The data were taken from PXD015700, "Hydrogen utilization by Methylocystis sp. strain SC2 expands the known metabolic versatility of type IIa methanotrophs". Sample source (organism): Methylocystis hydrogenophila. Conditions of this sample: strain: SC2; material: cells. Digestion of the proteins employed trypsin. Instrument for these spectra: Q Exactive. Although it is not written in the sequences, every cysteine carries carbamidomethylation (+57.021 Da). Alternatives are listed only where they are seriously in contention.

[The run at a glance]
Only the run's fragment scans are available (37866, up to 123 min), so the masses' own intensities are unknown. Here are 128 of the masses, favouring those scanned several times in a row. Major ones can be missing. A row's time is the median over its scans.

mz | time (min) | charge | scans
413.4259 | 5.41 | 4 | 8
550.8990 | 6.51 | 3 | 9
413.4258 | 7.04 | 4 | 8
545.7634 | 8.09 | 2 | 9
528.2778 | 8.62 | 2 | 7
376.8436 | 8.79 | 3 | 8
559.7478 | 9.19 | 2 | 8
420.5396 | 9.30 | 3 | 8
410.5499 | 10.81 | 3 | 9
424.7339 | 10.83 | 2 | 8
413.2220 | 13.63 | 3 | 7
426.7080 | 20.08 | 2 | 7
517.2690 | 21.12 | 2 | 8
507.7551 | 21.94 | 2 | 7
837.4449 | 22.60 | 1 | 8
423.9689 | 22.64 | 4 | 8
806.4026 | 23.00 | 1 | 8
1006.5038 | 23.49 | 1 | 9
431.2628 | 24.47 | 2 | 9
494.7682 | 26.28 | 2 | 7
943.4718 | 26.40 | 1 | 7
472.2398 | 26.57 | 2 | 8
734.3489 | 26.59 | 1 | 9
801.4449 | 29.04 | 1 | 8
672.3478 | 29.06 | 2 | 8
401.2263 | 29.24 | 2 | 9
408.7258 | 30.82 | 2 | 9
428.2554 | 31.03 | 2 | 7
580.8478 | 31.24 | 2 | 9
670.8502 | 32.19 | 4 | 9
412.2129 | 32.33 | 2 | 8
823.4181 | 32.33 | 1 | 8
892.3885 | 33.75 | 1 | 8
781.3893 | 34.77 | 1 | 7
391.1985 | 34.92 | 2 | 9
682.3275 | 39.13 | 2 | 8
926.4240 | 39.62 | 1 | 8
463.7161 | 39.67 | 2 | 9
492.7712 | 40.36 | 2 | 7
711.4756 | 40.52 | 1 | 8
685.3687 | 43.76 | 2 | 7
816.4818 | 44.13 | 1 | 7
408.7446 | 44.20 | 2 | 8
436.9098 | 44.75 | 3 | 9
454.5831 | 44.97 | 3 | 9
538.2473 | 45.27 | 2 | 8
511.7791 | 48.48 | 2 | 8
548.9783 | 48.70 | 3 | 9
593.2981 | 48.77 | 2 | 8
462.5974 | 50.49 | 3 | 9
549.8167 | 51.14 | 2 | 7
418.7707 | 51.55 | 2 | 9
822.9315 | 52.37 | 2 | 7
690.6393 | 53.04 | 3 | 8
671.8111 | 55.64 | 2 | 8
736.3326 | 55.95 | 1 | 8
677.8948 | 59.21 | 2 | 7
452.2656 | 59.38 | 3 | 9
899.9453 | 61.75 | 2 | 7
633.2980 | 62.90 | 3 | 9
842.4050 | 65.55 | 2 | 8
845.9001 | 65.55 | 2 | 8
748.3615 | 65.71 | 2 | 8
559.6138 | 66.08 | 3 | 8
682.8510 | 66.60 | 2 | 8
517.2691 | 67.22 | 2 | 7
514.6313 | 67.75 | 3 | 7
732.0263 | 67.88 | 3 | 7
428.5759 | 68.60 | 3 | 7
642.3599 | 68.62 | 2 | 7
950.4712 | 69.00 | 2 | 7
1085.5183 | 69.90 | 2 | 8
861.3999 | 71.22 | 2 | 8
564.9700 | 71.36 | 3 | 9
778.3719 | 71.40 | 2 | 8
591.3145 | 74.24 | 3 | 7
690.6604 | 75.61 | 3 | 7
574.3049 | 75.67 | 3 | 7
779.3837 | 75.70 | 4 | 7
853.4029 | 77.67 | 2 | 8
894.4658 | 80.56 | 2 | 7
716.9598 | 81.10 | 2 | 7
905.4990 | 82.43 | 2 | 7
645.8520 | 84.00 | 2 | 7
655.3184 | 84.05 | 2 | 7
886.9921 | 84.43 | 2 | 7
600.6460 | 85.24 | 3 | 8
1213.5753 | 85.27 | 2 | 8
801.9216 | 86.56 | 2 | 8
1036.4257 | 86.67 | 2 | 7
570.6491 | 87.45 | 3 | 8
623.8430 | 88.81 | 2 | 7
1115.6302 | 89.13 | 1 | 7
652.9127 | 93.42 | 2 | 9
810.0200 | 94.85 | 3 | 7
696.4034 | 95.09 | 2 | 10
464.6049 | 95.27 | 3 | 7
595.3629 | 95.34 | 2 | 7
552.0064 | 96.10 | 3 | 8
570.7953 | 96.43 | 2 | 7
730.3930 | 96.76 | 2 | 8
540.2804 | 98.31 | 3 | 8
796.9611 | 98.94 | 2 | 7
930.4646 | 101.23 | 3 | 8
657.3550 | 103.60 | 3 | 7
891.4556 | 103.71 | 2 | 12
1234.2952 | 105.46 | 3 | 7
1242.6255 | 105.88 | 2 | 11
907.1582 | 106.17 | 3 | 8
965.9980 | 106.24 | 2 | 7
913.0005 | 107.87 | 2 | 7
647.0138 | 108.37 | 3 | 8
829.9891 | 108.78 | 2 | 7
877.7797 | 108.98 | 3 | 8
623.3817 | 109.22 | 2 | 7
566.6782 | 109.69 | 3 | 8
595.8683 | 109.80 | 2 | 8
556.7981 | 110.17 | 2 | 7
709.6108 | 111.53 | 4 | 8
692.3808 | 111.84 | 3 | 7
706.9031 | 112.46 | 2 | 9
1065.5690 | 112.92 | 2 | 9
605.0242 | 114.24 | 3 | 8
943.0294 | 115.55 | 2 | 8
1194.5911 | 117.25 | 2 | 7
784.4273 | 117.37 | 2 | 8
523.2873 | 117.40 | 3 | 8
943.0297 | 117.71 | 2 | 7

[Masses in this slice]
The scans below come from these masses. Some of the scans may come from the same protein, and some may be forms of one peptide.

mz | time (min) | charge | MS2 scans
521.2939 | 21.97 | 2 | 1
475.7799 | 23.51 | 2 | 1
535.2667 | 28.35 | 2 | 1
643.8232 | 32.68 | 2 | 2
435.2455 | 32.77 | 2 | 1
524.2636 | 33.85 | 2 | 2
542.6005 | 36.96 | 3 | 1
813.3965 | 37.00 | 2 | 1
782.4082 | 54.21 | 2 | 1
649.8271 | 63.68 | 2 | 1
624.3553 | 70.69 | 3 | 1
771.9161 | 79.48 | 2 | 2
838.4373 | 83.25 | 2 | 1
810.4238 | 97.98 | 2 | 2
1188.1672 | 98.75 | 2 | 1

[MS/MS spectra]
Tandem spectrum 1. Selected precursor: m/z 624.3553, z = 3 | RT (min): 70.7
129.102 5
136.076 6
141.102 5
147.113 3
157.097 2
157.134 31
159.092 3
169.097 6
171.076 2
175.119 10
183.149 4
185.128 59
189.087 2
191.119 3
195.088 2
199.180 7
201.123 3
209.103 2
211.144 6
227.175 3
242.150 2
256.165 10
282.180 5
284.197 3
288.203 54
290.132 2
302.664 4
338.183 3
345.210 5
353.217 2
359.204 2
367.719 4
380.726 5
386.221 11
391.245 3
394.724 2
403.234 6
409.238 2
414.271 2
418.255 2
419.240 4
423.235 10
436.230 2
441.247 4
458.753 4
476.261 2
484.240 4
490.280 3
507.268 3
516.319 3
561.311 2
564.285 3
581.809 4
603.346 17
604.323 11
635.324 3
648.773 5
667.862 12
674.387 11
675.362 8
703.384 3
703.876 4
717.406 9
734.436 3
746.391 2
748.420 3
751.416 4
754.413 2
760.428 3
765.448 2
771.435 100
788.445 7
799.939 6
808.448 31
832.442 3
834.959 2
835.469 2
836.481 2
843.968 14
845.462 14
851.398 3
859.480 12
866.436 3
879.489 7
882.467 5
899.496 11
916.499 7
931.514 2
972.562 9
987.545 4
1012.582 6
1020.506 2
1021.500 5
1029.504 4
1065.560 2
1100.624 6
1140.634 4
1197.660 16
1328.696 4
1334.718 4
Peak labels:
m/z 175.12: y1
m/z 288.20: y2
m/z 403.23: y3
m/z 516.32: y4
m/z 603.35: y5
m/z 771.44: y7
m/z 386.22: y7 2+
m/z 899.50: y8
m/z 1012.58: y9
m/z 1140.63: y10
m/z 1334.72: y12
m/z 667.86: y12 2+
m/z 703.38: y13 2+
m/z 808.45: y15 2+
m/z 843.97: y16 2+
m/z 879.49: y17 2+
m/z 185.13: b2
m/z 256.17: b3
m/z 353.22: b4
m/z 859.48: b9
m/z 972.56: b10
m/z 1100.62: b11
m/z 754.41: y7-NH3
m/z 882.47: y8-NH3
m/z 441.25: y8-H2O 2+
m/z 751.42: y14-NH3 2+
m/z 799.94: y15-NH3 2+
m/z 834.96: y16-H2O 2+
m/z 157.13: a2
m/z 141.10: internal AP-CO
m/z 169.10: internal AP
m/z 183.15: internal PL-CO
m/z 195.09: internal HG
m/z 201.12: internal SL
m/z 209.10: internal AH
m/z 211.14: internal PL
m/z 242.15: internal QI
m/z 282.18: internal APL
m/z 419.24: internal PLAH
m/z 436.23: internal HGQI
m/z 476.26: internal PLAHG
m/z 484.24: internal PASLD
m/z 604.32: internal PLAHGQ
Peptide candidates: {"LAAPLAHGQIQPASLDLR": "99%"}

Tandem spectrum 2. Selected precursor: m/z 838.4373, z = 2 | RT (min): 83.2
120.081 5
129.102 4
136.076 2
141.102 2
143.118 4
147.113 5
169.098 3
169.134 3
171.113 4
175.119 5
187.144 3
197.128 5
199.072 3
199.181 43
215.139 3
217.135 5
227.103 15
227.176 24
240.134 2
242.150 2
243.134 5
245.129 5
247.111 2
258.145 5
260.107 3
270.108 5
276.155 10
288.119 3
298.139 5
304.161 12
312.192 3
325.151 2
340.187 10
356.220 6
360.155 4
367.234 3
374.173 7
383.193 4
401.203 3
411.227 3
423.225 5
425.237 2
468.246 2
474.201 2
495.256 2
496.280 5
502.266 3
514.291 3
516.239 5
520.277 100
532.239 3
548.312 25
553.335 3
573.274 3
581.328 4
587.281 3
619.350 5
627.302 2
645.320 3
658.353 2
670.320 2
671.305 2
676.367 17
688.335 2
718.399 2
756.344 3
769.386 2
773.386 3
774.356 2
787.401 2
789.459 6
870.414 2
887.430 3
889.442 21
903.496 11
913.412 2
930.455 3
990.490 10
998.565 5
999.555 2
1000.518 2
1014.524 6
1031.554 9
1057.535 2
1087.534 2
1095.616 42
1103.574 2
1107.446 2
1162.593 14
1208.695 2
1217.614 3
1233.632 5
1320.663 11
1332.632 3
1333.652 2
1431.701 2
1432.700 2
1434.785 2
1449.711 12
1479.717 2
Peak labels:
m/z 147.11: y1
m/z 276.16: y2
m/z 423.23: y3
m/z 520.28: y4
m/z 619.35: y5
m/z 676.37: y6
m/z 789.46: y7
m/z 903.50: y8
m/z 1031.55: y9
m/z 1162.59: y10
m/z 1233.63: y11
m/z 1320.66: y12
m/z 1449.71: y13
m/z 227.18: b2
m/z 356.22: b3
m/z 514.29: b5
m/z 773.39: b7
m/z 887.43: b8
m/z 1000.52: b9
m/z 1057.54: b10
m/z 129.10: y1-H2O
m/z 258.15: y2-H2O
m/z 502.27: y4-H2O
m/z 658.35: y6-H2O
m/z 1014.52: y9-NH3
m/z 1431.70: y13-H2O
m/z 425.24: b4-H2O
m/z 496.28: b5-H2O
m/z 199.18: a2
m/z 143.12: internal LG-CO
m/z 171.11: internal LG
m/z 215.14: internal IE-CO
m/z 217.14: internal PF-CO
m/z 243.13: internal IE
m/z 245.13: internal PF
m/z 260.11: internal MQ
m/z 270.11: internal ESA-H2O
m/z 288.12: internal ESA
m/z 367.23: internal LGVP
m/z 374.17: internal PFE
m/z 401.20: internal IESA
m/z 120.08: imm(F)
m/z 1432.70: y13-H2O 13C
Peptide candidates: {"IIESAMQNLGVPFEK": "99%"}
Probable second peptide in the scan: VPFDNLTPLYPDER, 2+, precursor 838.42. Ions: y1 175.12, b2 197.13, y2 304.16, y4 516.24, b7 787.40, y7 889.44, y8 990.49, y9 1103.57, y10 1217.61, y12 1479.72

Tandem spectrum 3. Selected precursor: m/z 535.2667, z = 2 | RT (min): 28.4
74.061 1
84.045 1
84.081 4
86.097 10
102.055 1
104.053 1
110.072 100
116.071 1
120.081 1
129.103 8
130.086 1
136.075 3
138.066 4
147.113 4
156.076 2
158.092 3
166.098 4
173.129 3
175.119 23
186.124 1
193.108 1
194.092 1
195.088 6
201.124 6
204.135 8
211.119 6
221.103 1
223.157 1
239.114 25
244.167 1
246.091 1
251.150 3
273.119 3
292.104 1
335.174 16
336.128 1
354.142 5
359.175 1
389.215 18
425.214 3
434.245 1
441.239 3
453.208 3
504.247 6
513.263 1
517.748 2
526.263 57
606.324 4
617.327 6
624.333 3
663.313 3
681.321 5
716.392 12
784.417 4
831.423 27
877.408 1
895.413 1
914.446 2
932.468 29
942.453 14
Peak labels:
m/z 175.12: y1
m/z 389.22: y3
m/z 504.25: y4
m/z 617.33: y5
m/z 716.39: y6
m/z 831.42: y7
m/z 932.47: y8
m/z 239.11: b2
m/z 354.14: b3
m/z 453.21: b4
m/z 681.32: b6
m/z 895.41: b8
m/z 158.09: y1-NH3
m/z 273.12: y2-NH3
m/z 221.10: b2-H2O
m/z 336.13: b3-H2O
m/z 663.31: b6-H2O
m/z 877.41: b8-H2O
m/z 211.12: a2
m/z 425.21: a4
m/z 526.26: precursor-H2O 2+
m/z 74.06: imm(T)
m/z 86.10: imm(L/I)
m/z 110.07: imm(H)
Peptide candidates: {"HTDVIDVDR": "99%"}

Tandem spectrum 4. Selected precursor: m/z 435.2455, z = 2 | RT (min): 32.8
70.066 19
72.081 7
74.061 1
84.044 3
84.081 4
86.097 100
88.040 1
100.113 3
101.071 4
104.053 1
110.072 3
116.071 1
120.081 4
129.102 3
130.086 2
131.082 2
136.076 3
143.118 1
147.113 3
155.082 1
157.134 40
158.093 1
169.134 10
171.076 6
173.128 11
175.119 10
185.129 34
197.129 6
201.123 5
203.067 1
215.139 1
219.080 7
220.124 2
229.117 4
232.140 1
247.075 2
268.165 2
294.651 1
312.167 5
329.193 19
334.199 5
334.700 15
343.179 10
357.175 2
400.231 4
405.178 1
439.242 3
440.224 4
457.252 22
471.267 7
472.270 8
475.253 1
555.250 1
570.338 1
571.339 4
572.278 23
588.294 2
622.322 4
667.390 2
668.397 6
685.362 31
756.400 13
Peak labels:
m/z 175.12: y1
m/z 232.14: y2
m/z 329.19: y3
m/z 457.25: y4
m/z 572.28: y5
m/z 685.36: y6
m/z 756.40: y7
m/z 185.13: b2
m/z 158.09: y1-NH3
m/z 312.17: y3-NH3
m/z 439.24: y4-H2O
m/z 440.22: y4-NH3
m/z 555.25: y5-NH3
m/z 157.13: a2
m/z 155.08: internal PG
m/z 201.12: internal LD-CO
m/z 229.12: internal LD
m/z 357.18: internal LDQ
m/z 70.07: imm(P)
m/z 84.04: imm(Q-NH3)
m/z 86.10: imm(L/I)
m/z 88.04: imm(D)
m/z 101.07: imm(Q)
Peptide candidates: {"LALDQPGR": "99%"}

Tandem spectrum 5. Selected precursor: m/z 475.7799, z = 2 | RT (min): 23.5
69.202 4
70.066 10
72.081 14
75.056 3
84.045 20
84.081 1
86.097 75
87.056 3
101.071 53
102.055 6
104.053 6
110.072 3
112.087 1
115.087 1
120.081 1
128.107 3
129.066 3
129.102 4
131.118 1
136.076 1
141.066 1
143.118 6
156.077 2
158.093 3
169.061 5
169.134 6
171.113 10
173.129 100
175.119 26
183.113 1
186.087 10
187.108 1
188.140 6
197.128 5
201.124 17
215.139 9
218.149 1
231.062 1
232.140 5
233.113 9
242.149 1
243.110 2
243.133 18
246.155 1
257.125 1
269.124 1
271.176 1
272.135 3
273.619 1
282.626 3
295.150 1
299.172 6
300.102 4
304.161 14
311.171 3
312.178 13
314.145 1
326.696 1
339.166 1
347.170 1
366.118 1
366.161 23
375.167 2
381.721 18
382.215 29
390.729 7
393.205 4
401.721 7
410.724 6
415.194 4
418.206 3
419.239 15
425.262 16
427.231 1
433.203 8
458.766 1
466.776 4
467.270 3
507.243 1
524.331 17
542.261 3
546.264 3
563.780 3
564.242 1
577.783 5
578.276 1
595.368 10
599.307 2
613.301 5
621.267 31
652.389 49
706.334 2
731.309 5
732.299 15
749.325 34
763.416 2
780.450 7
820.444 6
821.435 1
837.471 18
Peak labels:
m/z 175.12: y1
m/z 312.18: y2
m/z 425.26: y3
m/z 524.33: y4
m/z 595.37: y5
m/z 652.39: y6
m/z 326.70: y6 2+
m/z 780.45: y7
m/z 390.73: y7 2+
m/z 837.47: y8
m/z 419.24: y8 2+
m/z 171.11: b2
m/z 299.17: b3
m/z 427.23: b5
m/z 158.09: y1-NH3
m/z 295.15: y2-NH3
m/z 763.42: y7-NH3
m/z 382.22: y7-NH3 2+
m/z 820.44: y8-NH3
m/z 410.72: y8-NH3 2+
m/z 339.17: b4-NH3
m/z 143.12: a2
m/z 271.18: a3
m/z 466.78: precursor-H2O 2+
m/z 467.27: precursor-NH3 2+
m/z 243.11: internal GQG
m/z 257.13: internal QGA
m/z 314.15: internal GQGA
m/z 72.08: imm(V)
m/z 84.05: imm(Q-NH3)
m/z 86.10: imm(L/I)
m/z 101.07: imm(Q)
m/z 110.07: imm(H)
m/z 112.09: imm(R-NH3)
Peptide candidates: {"LGQGAVLHR": "99%"}

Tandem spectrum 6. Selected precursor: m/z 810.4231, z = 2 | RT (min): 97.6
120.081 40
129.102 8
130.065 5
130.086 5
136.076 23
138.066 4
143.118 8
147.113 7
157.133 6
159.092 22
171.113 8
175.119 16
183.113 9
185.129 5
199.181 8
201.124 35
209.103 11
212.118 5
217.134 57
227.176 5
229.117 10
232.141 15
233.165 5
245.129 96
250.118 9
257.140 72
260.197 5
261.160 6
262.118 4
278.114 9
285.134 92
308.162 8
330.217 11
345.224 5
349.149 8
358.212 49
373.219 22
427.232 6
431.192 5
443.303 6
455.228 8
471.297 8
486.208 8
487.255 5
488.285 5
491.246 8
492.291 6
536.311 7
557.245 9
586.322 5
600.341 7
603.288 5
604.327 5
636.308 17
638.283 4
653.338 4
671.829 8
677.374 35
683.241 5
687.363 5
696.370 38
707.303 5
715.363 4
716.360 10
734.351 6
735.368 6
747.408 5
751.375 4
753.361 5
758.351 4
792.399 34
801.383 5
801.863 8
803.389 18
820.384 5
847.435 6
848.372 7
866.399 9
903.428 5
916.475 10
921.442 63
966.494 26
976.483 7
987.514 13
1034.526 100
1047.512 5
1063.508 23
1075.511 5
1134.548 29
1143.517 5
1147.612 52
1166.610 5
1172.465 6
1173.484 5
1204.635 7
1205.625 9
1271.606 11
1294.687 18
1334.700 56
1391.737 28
Peak labels:
m/z 175.12: y1
m/z 232.14: y2
m/z 345.22: y3
m/z 492.29: y4
m/z 677.37: y6
m/z 792.40: y7
m/z 921.44: y8
m/z 1034.53: y9
m/z 1147.61: y10
m/z 1294.69: y11
m/z 1391.74: y12
m/z 696.37: y12 2+
m/z 229.12: b2
m/z 586.32: b5
m/z 903.43: y8-H2O
m/z 687.36: y12-H2O 2+
m/z 308.16: b3-H2O
m/z 455.23: b4-H2O
m/z 201.12: a2
m/z 358.21: internal PFI
m/z 471.30: internal PFIL
m/z 600.34: internal PFILE
m/z 715.36: internal PFILED
m/z 120.08: imm(F)
Peptide candidates: {"EVPFILEDGQFIGR": "99%"}

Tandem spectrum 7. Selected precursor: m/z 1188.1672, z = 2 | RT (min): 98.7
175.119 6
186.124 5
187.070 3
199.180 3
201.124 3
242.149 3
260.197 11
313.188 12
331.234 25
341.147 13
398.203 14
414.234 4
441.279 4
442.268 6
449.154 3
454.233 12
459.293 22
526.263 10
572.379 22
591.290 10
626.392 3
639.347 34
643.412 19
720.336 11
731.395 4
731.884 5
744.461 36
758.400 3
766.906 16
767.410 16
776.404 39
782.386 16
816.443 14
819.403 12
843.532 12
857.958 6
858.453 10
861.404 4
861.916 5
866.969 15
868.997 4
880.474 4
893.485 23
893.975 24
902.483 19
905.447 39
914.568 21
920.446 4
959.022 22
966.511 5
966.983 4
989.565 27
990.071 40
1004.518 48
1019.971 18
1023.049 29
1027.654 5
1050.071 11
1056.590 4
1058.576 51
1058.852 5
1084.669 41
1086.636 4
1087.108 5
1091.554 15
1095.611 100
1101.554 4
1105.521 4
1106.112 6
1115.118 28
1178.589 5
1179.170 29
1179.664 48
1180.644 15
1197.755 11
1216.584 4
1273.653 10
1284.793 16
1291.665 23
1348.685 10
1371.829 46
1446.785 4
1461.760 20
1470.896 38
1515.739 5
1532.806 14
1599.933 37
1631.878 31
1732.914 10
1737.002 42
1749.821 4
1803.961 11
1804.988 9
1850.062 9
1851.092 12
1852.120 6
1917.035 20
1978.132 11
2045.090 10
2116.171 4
Peak labels: no assignments
Peptide candidates: not identified

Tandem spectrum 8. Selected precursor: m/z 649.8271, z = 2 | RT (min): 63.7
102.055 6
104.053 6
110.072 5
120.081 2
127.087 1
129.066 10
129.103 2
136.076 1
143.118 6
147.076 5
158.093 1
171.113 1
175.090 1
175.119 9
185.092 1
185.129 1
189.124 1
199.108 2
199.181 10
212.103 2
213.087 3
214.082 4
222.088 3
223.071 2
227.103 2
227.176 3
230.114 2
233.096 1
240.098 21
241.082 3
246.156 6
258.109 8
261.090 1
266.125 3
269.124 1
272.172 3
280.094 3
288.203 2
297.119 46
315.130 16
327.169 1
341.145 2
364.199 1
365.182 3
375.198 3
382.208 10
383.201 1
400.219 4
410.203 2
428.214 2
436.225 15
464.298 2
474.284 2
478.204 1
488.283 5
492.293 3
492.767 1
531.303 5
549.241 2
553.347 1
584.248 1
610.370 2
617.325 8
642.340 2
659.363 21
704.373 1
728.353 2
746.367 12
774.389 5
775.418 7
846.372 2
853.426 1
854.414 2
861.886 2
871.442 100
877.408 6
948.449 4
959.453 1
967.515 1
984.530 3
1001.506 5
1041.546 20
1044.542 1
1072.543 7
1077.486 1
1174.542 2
Peak labels:
m/z 175.12: y1
m/z 288.20: y2
m/z 474.28: y3
m/z 531.30: y4
m/z 659.36: y5
m/z 774.39: y6
m/z 871.44: y7
m/z 436.23: y7 2+
m/z 984.53: y8
m/z 492.77: y8 2+
m/z 1041.55: y9
m/z 258.11: b2
m/z 315.13: b3
m/z 428.21: b4
m/z 158.09: y1-NH3
m/z 642.34: y5-NH3
m/z 853.43: y7-H2O
m/z 854.41: y7-NH3
m/z 240.10: b2-H2O
m/z 241.08: b2-NH3
m/z 297.12: b3-H2O
m/z 410.20: b4-H2O
m/z 102.06: a1
m/z 230.11: a2
m/z 400.22: a4
m/z 143.12: internal GL-CO
m/z 171.11: internal GL
m/z 185.09: internal PD-CO
m/z 213.09: internal PD
m/z 341.15: internal PDQ
m/z 584.25: internal PDQGW
Peptide candidates: {"EQGLPDQGWIR": "99%"}

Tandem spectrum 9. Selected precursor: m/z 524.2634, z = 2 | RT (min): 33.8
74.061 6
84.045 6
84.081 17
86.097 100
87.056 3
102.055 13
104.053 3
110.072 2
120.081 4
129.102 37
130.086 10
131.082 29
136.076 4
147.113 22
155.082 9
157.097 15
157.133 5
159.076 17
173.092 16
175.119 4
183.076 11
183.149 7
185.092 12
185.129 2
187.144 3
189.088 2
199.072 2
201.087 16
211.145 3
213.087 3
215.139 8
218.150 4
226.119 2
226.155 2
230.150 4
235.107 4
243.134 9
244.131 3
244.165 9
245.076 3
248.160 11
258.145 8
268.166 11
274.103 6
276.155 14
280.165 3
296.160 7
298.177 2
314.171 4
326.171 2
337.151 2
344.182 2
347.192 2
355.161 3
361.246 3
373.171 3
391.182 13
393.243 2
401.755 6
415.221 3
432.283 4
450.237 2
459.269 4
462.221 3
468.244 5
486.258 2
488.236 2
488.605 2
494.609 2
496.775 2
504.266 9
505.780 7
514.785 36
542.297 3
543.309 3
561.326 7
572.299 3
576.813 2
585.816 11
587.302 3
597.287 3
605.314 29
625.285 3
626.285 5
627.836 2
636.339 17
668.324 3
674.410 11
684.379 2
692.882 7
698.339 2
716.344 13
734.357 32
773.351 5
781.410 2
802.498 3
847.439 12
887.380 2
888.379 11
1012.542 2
Peak labels:
m/z 147.11: y1
m/z 276.16: y2
m/z 391.18: y3
m/z 504.27: y4
m/z 605.31: y5
m/z 734.36: y6
m/z 847.44: y7
m/z 201.09: b2
m/z 314.17: b3
m/z 129.10: y1-H2O
m/z 130.09: y1-NH3
m/z 258.15: y2-H2O
m/z 373.17: y3-H2O
m/z 486.26: y4-H2O
m/z 587.30: y5-H2O
m/z 716.34: y6-H2O
m/z 415.22: y7-H2O 2+
m/z 183.08: b2-H2O
m/z 296.16: b3-H2O
m/z 102.06: a1
m/z 173.09: a2
m/z 157.13: internal AI-CO
m/z 185.13: internal AI
m/z 187.14: internal TL-CO
m/z 215.14: internal TL
m/z 243.13: internal IE
m/z 245.08: internal DE
m/z 326.17: internal IET-H2O
m/z 344.18: internal IET
m/z 74.06: imm(T)
m/z 84.05: imm(E-H2O)
m/z 84.08: imm(K-NH3)
m/z 86.10: imm(L/I)
Peptide candidates: {"EAIETLDEK": "99%"}

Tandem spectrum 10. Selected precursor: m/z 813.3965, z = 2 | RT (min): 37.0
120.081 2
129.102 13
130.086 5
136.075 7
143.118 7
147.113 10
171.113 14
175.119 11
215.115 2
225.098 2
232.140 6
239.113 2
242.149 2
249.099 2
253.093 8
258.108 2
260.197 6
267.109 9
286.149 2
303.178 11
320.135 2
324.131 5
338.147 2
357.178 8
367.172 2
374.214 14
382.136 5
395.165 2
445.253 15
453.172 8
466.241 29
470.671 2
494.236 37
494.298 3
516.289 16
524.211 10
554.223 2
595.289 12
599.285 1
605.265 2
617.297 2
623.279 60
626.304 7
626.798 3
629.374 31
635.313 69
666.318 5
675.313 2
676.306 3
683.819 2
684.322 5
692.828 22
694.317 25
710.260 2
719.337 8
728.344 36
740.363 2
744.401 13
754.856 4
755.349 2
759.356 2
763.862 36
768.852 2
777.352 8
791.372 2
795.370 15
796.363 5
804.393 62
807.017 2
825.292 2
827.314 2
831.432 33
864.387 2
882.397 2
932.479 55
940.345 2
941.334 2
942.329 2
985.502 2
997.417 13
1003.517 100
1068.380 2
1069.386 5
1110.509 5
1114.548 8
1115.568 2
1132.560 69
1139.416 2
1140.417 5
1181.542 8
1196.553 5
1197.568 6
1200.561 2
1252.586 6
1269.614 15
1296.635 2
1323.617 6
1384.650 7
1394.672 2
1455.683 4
Peak labels:
m/z 175.12: y1
m/z 232.14: y2
m/z 303.18: y3
m/z 374.21: y4
m/z 445.25: y5
m/z 516.29: y6
m/z 629.37: y7
m/z 744.40: y8
m/z 831.43: y9
m/z 932.48: y10
m/z 1003.52: y11
m/z 1132.56: y12
m/z 1269.61: y13
m/z 635.31: y13 2+
m/z 1384.65: y14
m/z 692.83: y14 2+
m/z 1455.68: y15
m/z 728.34: y15 2+
m/z 763.86: y16 2+
m/z 171.11: b2
m/z 242.15: b3
m/z 357.18: b4
m/z 494.24: b5
m/z 623.28: b6
m/z 694.32: b7
m/z 795.37: b8
m/z 882.40: b9
m/z 997.42: b10
m/z 1110.51: b11
m/z 1181.54: b12
m/z 1252.59: b13
m/z 626.80: b13 2+
m/z 1323.62: b14
m/z 215.12: y2-NH3
m/z 286.15: y3-NH3
m/z 985.50: y11-H2O
m/z 1114.55: y12-H2O
m/z 626.30: y13-H2O 2+
m/z 683.82: y14-H2O 2+
m/z 719.34: y15-H2O 2+
m/z 754.86: y16-H2O 2+
m/z 755.35: y16-NH3 2+
m/z 605.27: b6-H2O
m/z 676.31: b7-H2O
m/z 777.35: b8-H2O
m/z 864.39: b9-H2O
m/z 143.12: a2
m/z 466.24: a5
m/z 666.32: a7
m/z 804.39: precursor-H2O 2+
m/z 225.10: internal DH-CO
m/z 239.11: internal HE-CO
m/z 249.10: internal HE-H2O
m/z 253.09: internal DH
m/z 258.11: internal AAD
m/z 267.11: internal HE
m/z 320.14: internal HEA-H2O
m/z 324.13: internal ADH
m/z 338.15: internal HEA
m/z 382.14: internal DHE
m/z 395.17: internal AADH
m/z 453.17: internal ADHE
Peptide candidates: {"VAADHEATSDLAAAAGR": "99%"}

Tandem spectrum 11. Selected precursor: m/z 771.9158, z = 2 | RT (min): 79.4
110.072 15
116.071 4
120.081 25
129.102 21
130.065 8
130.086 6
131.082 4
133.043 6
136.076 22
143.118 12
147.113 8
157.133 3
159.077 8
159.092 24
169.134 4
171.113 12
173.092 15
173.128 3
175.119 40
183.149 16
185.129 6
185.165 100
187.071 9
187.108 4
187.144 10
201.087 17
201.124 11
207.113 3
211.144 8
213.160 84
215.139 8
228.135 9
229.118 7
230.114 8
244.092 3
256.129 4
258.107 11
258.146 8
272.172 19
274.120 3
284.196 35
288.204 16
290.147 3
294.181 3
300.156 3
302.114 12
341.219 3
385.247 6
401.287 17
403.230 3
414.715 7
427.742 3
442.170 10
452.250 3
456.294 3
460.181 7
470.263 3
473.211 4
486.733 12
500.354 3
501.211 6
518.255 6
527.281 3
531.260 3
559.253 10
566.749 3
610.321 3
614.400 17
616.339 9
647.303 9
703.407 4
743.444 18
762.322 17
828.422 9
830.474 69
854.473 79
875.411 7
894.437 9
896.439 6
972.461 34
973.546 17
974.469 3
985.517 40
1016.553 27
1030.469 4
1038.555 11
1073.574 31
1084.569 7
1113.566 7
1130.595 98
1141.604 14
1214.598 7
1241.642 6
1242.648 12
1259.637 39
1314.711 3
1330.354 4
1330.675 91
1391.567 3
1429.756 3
Peak labels: no assignments
Peptide candidates: not identified

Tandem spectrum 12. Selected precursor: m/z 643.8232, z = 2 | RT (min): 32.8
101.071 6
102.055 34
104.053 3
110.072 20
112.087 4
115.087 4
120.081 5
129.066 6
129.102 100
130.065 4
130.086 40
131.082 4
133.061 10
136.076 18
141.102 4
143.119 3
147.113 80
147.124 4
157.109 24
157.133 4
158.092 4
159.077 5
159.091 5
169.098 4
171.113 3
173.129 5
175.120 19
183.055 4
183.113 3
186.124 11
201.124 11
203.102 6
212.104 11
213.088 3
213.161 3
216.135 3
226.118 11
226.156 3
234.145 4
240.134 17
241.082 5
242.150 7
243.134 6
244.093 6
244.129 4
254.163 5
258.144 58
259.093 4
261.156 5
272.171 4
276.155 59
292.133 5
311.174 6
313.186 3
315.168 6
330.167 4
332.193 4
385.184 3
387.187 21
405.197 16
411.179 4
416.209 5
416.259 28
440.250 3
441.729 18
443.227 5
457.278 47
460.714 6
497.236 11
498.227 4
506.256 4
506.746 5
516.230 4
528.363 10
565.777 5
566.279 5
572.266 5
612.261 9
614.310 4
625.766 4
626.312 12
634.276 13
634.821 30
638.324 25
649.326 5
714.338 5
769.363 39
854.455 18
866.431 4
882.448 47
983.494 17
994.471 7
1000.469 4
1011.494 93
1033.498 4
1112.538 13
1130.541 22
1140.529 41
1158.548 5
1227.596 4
Peak labels:
m/z 147.11: y1
m/z 276.16: y2
m/z 405.20: y3
m/z 649.33: y5
m/z 1033.50: y9
m/z 1130.54: y10
m/z 565.78: y10 2+
m/z 254.16: b2
m/z 638.32: b6
m/z 769.36: b7
m/z 385.18: b7 2+
m/z 882.45: b8
m/z 441.73: b8 2+
m/z 1011.49: b9
m/z 506.26: b9 2+
m/z 1140.53: b10
m/z 129.10: y1-H2O
m/z 130.09: y1-NH3
m/z 258.14: y2-H2O
m/z 387.19: y3-H2O
m/z 1112.54: y10-H2O
m/z 994.47: b9-NH3
m/z 497.24: b9-H2O 2+
m/z 854.46: a8
m/z 983.49: a9
m/z 634.82: precursor-H2O 2+
m/z 131.08: internal SA-CO
m/z 159.08: internal SA
m/z 241.08: internal EE-H2O
m/z 243.13: internal LE
m/z 259.09: internal EE
m/z 102.06: imm(E)
m/z 104.05: imm(M)
m/z 112.09: imm(R-NH3)
m/z 566.28: y10 2+ 13C
Peptide candidates: {"RPPSAEMLEEK": "99%"}

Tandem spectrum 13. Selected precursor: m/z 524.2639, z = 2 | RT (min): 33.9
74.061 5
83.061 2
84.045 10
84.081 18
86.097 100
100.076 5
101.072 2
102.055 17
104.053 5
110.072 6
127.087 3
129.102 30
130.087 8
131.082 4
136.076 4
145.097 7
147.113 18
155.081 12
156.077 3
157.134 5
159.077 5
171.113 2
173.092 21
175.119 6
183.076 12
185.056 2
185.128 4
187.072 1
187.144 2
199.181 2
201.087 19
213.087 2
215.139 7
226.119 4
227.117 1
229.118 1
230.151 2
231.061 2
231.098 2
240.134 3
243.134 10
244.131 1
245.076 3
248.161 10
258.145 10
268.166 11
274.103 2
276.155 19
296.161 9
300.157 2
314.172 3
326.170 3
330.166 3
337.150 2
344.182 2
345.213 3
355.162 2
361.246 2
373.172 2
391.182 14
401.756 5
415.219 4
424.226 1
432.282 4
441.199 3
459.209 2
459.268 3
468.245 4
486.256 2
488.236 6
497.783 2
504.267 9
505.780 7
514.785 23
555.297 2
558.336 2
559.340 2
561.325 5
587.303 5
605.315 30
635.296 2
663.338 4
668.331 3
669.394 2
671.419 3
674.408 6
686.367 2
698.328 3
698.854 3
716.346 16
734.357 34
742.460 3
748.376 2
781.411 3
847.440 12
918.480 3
Same precursor as scan 9 and at about the same time. Shared peaks include that scan's b3, y1, y2, y3, y4, y5, y6 and y7.
Peak labels:
m/z 147.11: y1
m/z 276.16: y2
m/z 391.18: y3
m/z 504.27: y4
m/z 605.32: y5
m/z 734.36: y6
m/z 847.44: y7
m/z 424.23: y7 2+
m/z 918.48: y8
m/z 201.09: b2
m/z 314.17: b3
m/z 129.10: y1-H2O
m/z 130.09: y1-NH3
m/z 258.15: y2-H2O
m/z 373.17: y3-H2O
m/z 486.26: y4-H2O
m/z 587.30: y5-H2O
m/z 716.35: y6-H2O
m/z 415.22: y7-H2O 2+
m/z 183.08: b2-H2O
m/z 296.16: b3-H2O
m/z 102.06: a1
m/z 173.09: a2
m/z 157.13: internal AI-CO
m/z 185.13: internal AI
m/z 187.14: internal TL-CO
m/z 213.09: internal ET-H2O
m/z 215.14: internal TL
m/z 229.12: internal LD
m/z 231.10: internal ET
m/z 243.13: internal IE
m/z 245.08: internal DE
m/z 326.17: internal IET-H2O
m/z 330.17: internal TLD
m/z 344.18: internal IET
m/z 459.21: internal ETLD
m/z 74.06: imm(T)
m/z 84.05: imm(E-H2O)
m/z 84.08: imm(K-NH3)
m/z 86.10: imm(L/I)
Peptide candidates: {"EAIETLDEK": "99%"}
Probable second peptide in the scan: ATASEDNHALALAQR, 3+, precursor 523.27. Ions: y1 175.12, b3 244.13, y5 558.34, y6 671.42, y7 742.46

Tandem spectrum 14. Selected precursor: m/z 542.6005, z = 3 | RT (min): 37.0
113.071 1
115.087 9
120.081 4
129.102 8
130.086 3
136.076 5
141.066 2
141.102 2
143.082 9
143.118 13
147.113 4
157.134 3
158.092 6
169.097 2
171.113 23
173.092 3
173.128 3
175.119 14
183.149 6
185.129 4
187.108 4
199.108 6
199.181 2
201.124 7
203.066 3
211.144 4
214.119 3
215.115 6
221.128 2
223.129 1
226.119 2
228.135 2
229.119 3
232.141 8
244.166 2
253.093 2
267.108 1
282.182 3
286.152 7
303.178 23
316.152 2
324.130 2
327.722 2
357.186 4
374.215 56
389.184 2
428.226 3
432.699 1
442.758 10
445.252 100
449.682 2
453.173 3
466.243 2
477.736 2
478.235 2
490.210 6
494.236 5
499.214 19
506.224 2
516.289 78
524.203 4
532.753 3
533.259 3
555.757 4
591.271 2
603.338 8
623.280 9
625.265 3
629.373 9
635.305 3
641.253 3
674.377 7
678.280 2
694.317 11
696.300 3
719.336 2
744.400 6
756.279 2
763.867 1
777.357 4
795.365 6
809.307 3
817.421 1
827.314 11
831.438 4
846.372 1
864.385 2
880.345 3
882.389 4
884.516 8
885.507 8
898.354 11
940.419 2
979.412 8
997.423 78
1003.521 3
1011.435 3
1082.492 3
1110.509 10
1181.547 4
Same neutral mass as scan 10, in a different charge state and at about the same time. Shared peaks include that scan's y4, y5, y6, y7, y8, y9, y11 and y16 2+.
Peak labels:
m/z 175.12: y1
m/z 232.14: y2
m/z 303.18: y3
m/z 374.22: y4
m/z 445.25: y5
m/z 223.13: y5 2+
m/z 516.29: y6
m/z 629.37: y7
m/z 744.40: y8
m/z 831.44: y9
m/z 1003.52: y11
m/z 763.87: y16 2+
m/z 171.11: b2
m/z 494.24: b5
m/z 623.28: b6
m/z 694.32: b7
m/z 795.37: b8
m/z 882.39: b9
m/z 997.42: b10
m/z 499.21: b10 2+
m/z 1110.51: b11
m/z 555.76: b11 2+
m/z 1181.55: b12
m/z 591.27: b12 2+
m/z 158.09: y1-NH3
m/z 215.12: y2-NH3
m/z 286.15: y3-NH3
m/z 357.19: y4-NH3
m/z 428.23: y5-NH3
m/z 719.34: y15-H2O 2+
m/z 777.36: b8-H2O
m/z 389.18: b8-H2O 2+
m/z 864.39: b9-H2O
m/z 432.70: b9-H2O 2+
m/z 979.41: b10-H2O
m/z 490.21: b10-H2O 2+
m/z 143.12: a2
m/z 466.24: a5
m/z 115.09: internal AA-CO
m/z 143.08: internal AA
m/z 157.13: internal LA-CO
m/z 173.09: internal AT
m/z 185.13: internal LA
m/z 201.12: internal DL-CO
m/z 203.07: internal SD
m/z 214.12: internal AAA
m/z 229.12: internal DL
m/z 253.09: internal DH
m/z 267.11: internal HE
m/z 316.15: internal SDL
m/z 324.13: internal ADH
m/z 453.17: internal ADHE
Peptide candidates: {"VAADHEATSDLAAAAGR": "99%"}

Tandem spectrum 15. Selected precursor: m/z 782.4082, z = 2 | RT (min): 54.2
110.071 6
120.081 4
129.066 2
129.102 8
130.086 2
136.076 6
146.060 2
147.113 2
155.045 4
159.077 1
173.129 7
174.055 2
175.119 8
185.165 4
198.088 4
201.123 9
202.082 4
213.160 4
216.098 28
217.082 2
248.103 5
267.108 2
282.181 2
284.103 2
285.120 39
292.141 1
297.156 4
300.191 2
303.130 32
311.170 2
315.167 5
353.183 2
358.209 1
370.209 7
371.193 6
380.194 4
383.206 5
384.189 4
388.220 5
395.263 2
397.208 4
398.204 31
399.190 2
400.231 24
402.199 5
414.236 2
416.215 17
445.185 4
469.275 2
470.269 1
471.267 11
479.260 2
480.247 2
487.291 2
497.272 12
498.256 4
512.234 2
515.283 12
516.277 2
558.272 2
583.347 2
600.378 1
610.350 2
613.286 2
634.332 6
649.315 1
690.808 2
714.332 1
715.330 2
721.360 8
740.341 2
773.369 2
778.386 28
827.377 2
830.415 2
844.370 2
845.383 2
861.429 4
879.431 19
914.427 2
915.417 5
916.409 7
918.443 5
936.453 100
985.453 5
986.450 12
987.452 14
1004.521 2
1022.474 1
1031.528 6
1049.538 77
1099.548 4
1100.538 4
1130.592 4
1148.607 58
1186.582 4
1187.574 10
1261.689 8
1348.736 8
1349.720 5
Peak labels:
m/z 175.12: y1
m/z 400.23: y3
m/z 471.27: y4
m/z 634.33: y5
m/z 721.36: y6
m/z 778.39: y7
m/z 879.43: y8
m/z 936.45: y9
m/z 1049.54: y10
m/z 1148.61: y11
m/z 1261.69: y12
m/z 216.10: b2
m/z 303.13: b3
m/z 416.22: b4
m/z 515.28: b5
m/z 383.21: y3-NH3
m/z 861.43: y8-H2O
m/z 918.44: y9-H2O
m/z 1031.53: y10-H2O
m/z 1130.59: y11-H2O
m/z 198.09: b2-H2O
m/z 285.12: b3-H2O
m/z 398.20: b4-H2O
m/z 399.19: b4-NH3
m/z 497.27: b5-H2O
m/z 498.26: b5-NH3
m/z 610.35: b6-H2O
m/z 388.22: a4
m/z 487.29: a5
m/z 159.08: internal GT
m/z 173.13: internal SI-CO
m/z 185.17: internal IV-CO
m/z 201.12: internal SI
m/z 202.08: internal NS
m/z 213.16: internal IV
m/z 282.18: internal SIV-H2O
m/z 297.16: internal APQ
m/z 300.19: internal SIV
m/z 315.17: internal NSI
m/z 414.24: internal NSIV
m/z 136.08: imm(Y)
Peptide candidates: {"TNSIVLGTGSYAPQR": "99%"}

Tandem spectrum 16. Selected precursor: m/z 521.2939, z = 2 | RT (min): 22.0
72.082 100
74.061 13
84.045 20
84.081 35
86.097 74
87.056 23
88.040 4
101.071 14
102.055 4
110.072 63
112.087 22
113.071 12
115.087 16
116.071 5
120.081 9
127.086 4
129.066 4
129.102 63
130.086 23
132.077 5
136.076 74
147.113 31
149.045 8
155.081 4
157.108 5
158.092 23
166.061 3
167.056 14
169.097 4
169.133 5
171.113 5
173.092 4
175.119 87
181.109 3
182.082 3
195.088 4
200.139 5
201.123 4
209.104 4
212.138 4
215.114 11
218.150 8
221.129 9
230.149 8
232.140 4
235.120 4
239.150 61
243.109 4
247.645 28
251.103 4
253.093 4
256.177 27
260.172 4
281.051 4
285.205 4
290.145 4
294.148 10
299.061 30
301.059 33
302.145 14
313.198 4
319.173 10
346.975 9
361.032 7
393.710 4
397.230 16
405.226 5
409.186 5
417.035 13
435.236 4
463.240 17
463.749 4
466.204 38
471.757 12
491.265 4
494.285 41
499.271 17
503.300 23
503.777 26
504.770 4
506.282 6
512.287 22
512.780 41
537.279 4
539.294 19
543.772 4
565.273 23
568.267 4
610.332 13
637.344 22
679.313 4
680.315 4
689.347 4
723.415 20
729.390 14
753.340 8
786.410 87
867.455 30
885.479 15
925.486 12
Peak labels:
m/z 175.12: y1
m/z 232.14: y2
m/z 319.17: y3
m/z 729.39: y7
m/z 786.41: y8
m/z 393.71: y8 2+
m/z 471.76: y9 2+
m/z 256.18: b2
m/z 313.20: b3
m/z 539.29: b5
m/z 610.33: b6
m/z 723.42: b7
m/z 157.11: y1-H2O
m/z 158.09: y1-NH3
m/z 215.11: y2-NH3
m/z 302.15: y3-NH3
m/z 925.49: y9-NH3
m/z 239.15: b2-NH3
m/z 285.21: a3
m/z 512.29: precursor-H2O 2+
m/z 512.78: precursor-NH3 2+
m/z 127.09: internal GP-CO
m/z 155.08: internal GP
m/z 201.12: internal LS
m/z 72.08: imm(V)
m/z 84.05: imm(E-H2O)
m/z 86.10: imm(L/I)
m/z 102.06: imm(E)
m/z 112.09: imm(R-NH3)
Peptide candidates: {"VRGPEALSGR": "99%"}

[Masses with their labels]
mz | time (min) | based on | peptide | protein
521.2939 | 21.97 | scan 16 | VRGPEALSGR | NADPH-dependent oxidoreductase (A0A3G8M8L8)
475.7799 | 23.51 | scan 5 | LGQGAVLHR | a variant or close relative of NADPH-dependent oxidoreductase (A0A3G8M8L8)
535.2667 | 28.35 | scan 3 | HTDVIDVDR | 2'-deoxycytidine 5'-triphosphate deaminase (A0ABX6EDP8)
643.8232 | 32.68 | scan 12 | RPPSAEMLEEK | fabH
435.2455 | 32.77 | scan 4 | LALDQPGR | Alpha/beta hydrolase (A0ABX6EI92)
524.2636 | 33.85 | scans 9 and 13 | EAIETLDEK | NADPH-dependent oxidoreductase (A0A3G8M8L8)
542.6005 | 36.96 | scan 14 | VAADHEATSDLAAAAGR | fabH
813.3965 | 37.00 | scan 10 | VAADHEATSDLAAAAGR | fabH
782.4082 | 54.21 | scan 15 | TNSIVLGTGSYAPQR | fabH
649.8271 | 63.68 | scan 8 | EQGLPDQGWIR | NADPH-dependent oxidoreductase (A0A3G8M8L8)
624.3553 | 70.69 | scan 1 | LAAPLAHGQIQPASLDLR | 2'-deoxycytidine 5'-triphosphate deaminase (A0ABX6EDP8)
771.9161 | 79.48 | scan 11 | not assigned | -
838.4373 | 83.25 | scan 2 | IIESAMQNLGVPFEK | fabH
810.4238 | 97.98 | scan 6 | EVPFILEDGQFIGR | 2'-deoxycytidine 5'-triphosphate deaminase (A0ABX6EDP8)
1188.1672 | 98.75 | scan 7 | not assigned | -

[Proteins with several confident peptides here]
- Scans 1, 3 and 6: 3 peptides of 2'-deoxycytidine 5'-triphosphate deaminase (F7D13_01490, A0ABX6EDP8, Methylocystis rosea). These scans cover residues 40-57, 236-244 and 332-345 of its 381 residues.
- Scans 2, 10, 12, 14 and 15: 4 peptides of Beta-ketoacyl-[acyl-carrier-protein] synthase III (fabH, A0ABX6EJK7, Methylocystis rosea). These scans cover residues 2-16, 45-61, 201-211 and 260-274 of its 327 residues.
- Scans 5, 8, 9, 13 and 16: 4 peptides of NADPH-dependent oxidoreductase (EHO51_12155, A0A3G8M8L8, Methylocystis rosea) or of its close relatives.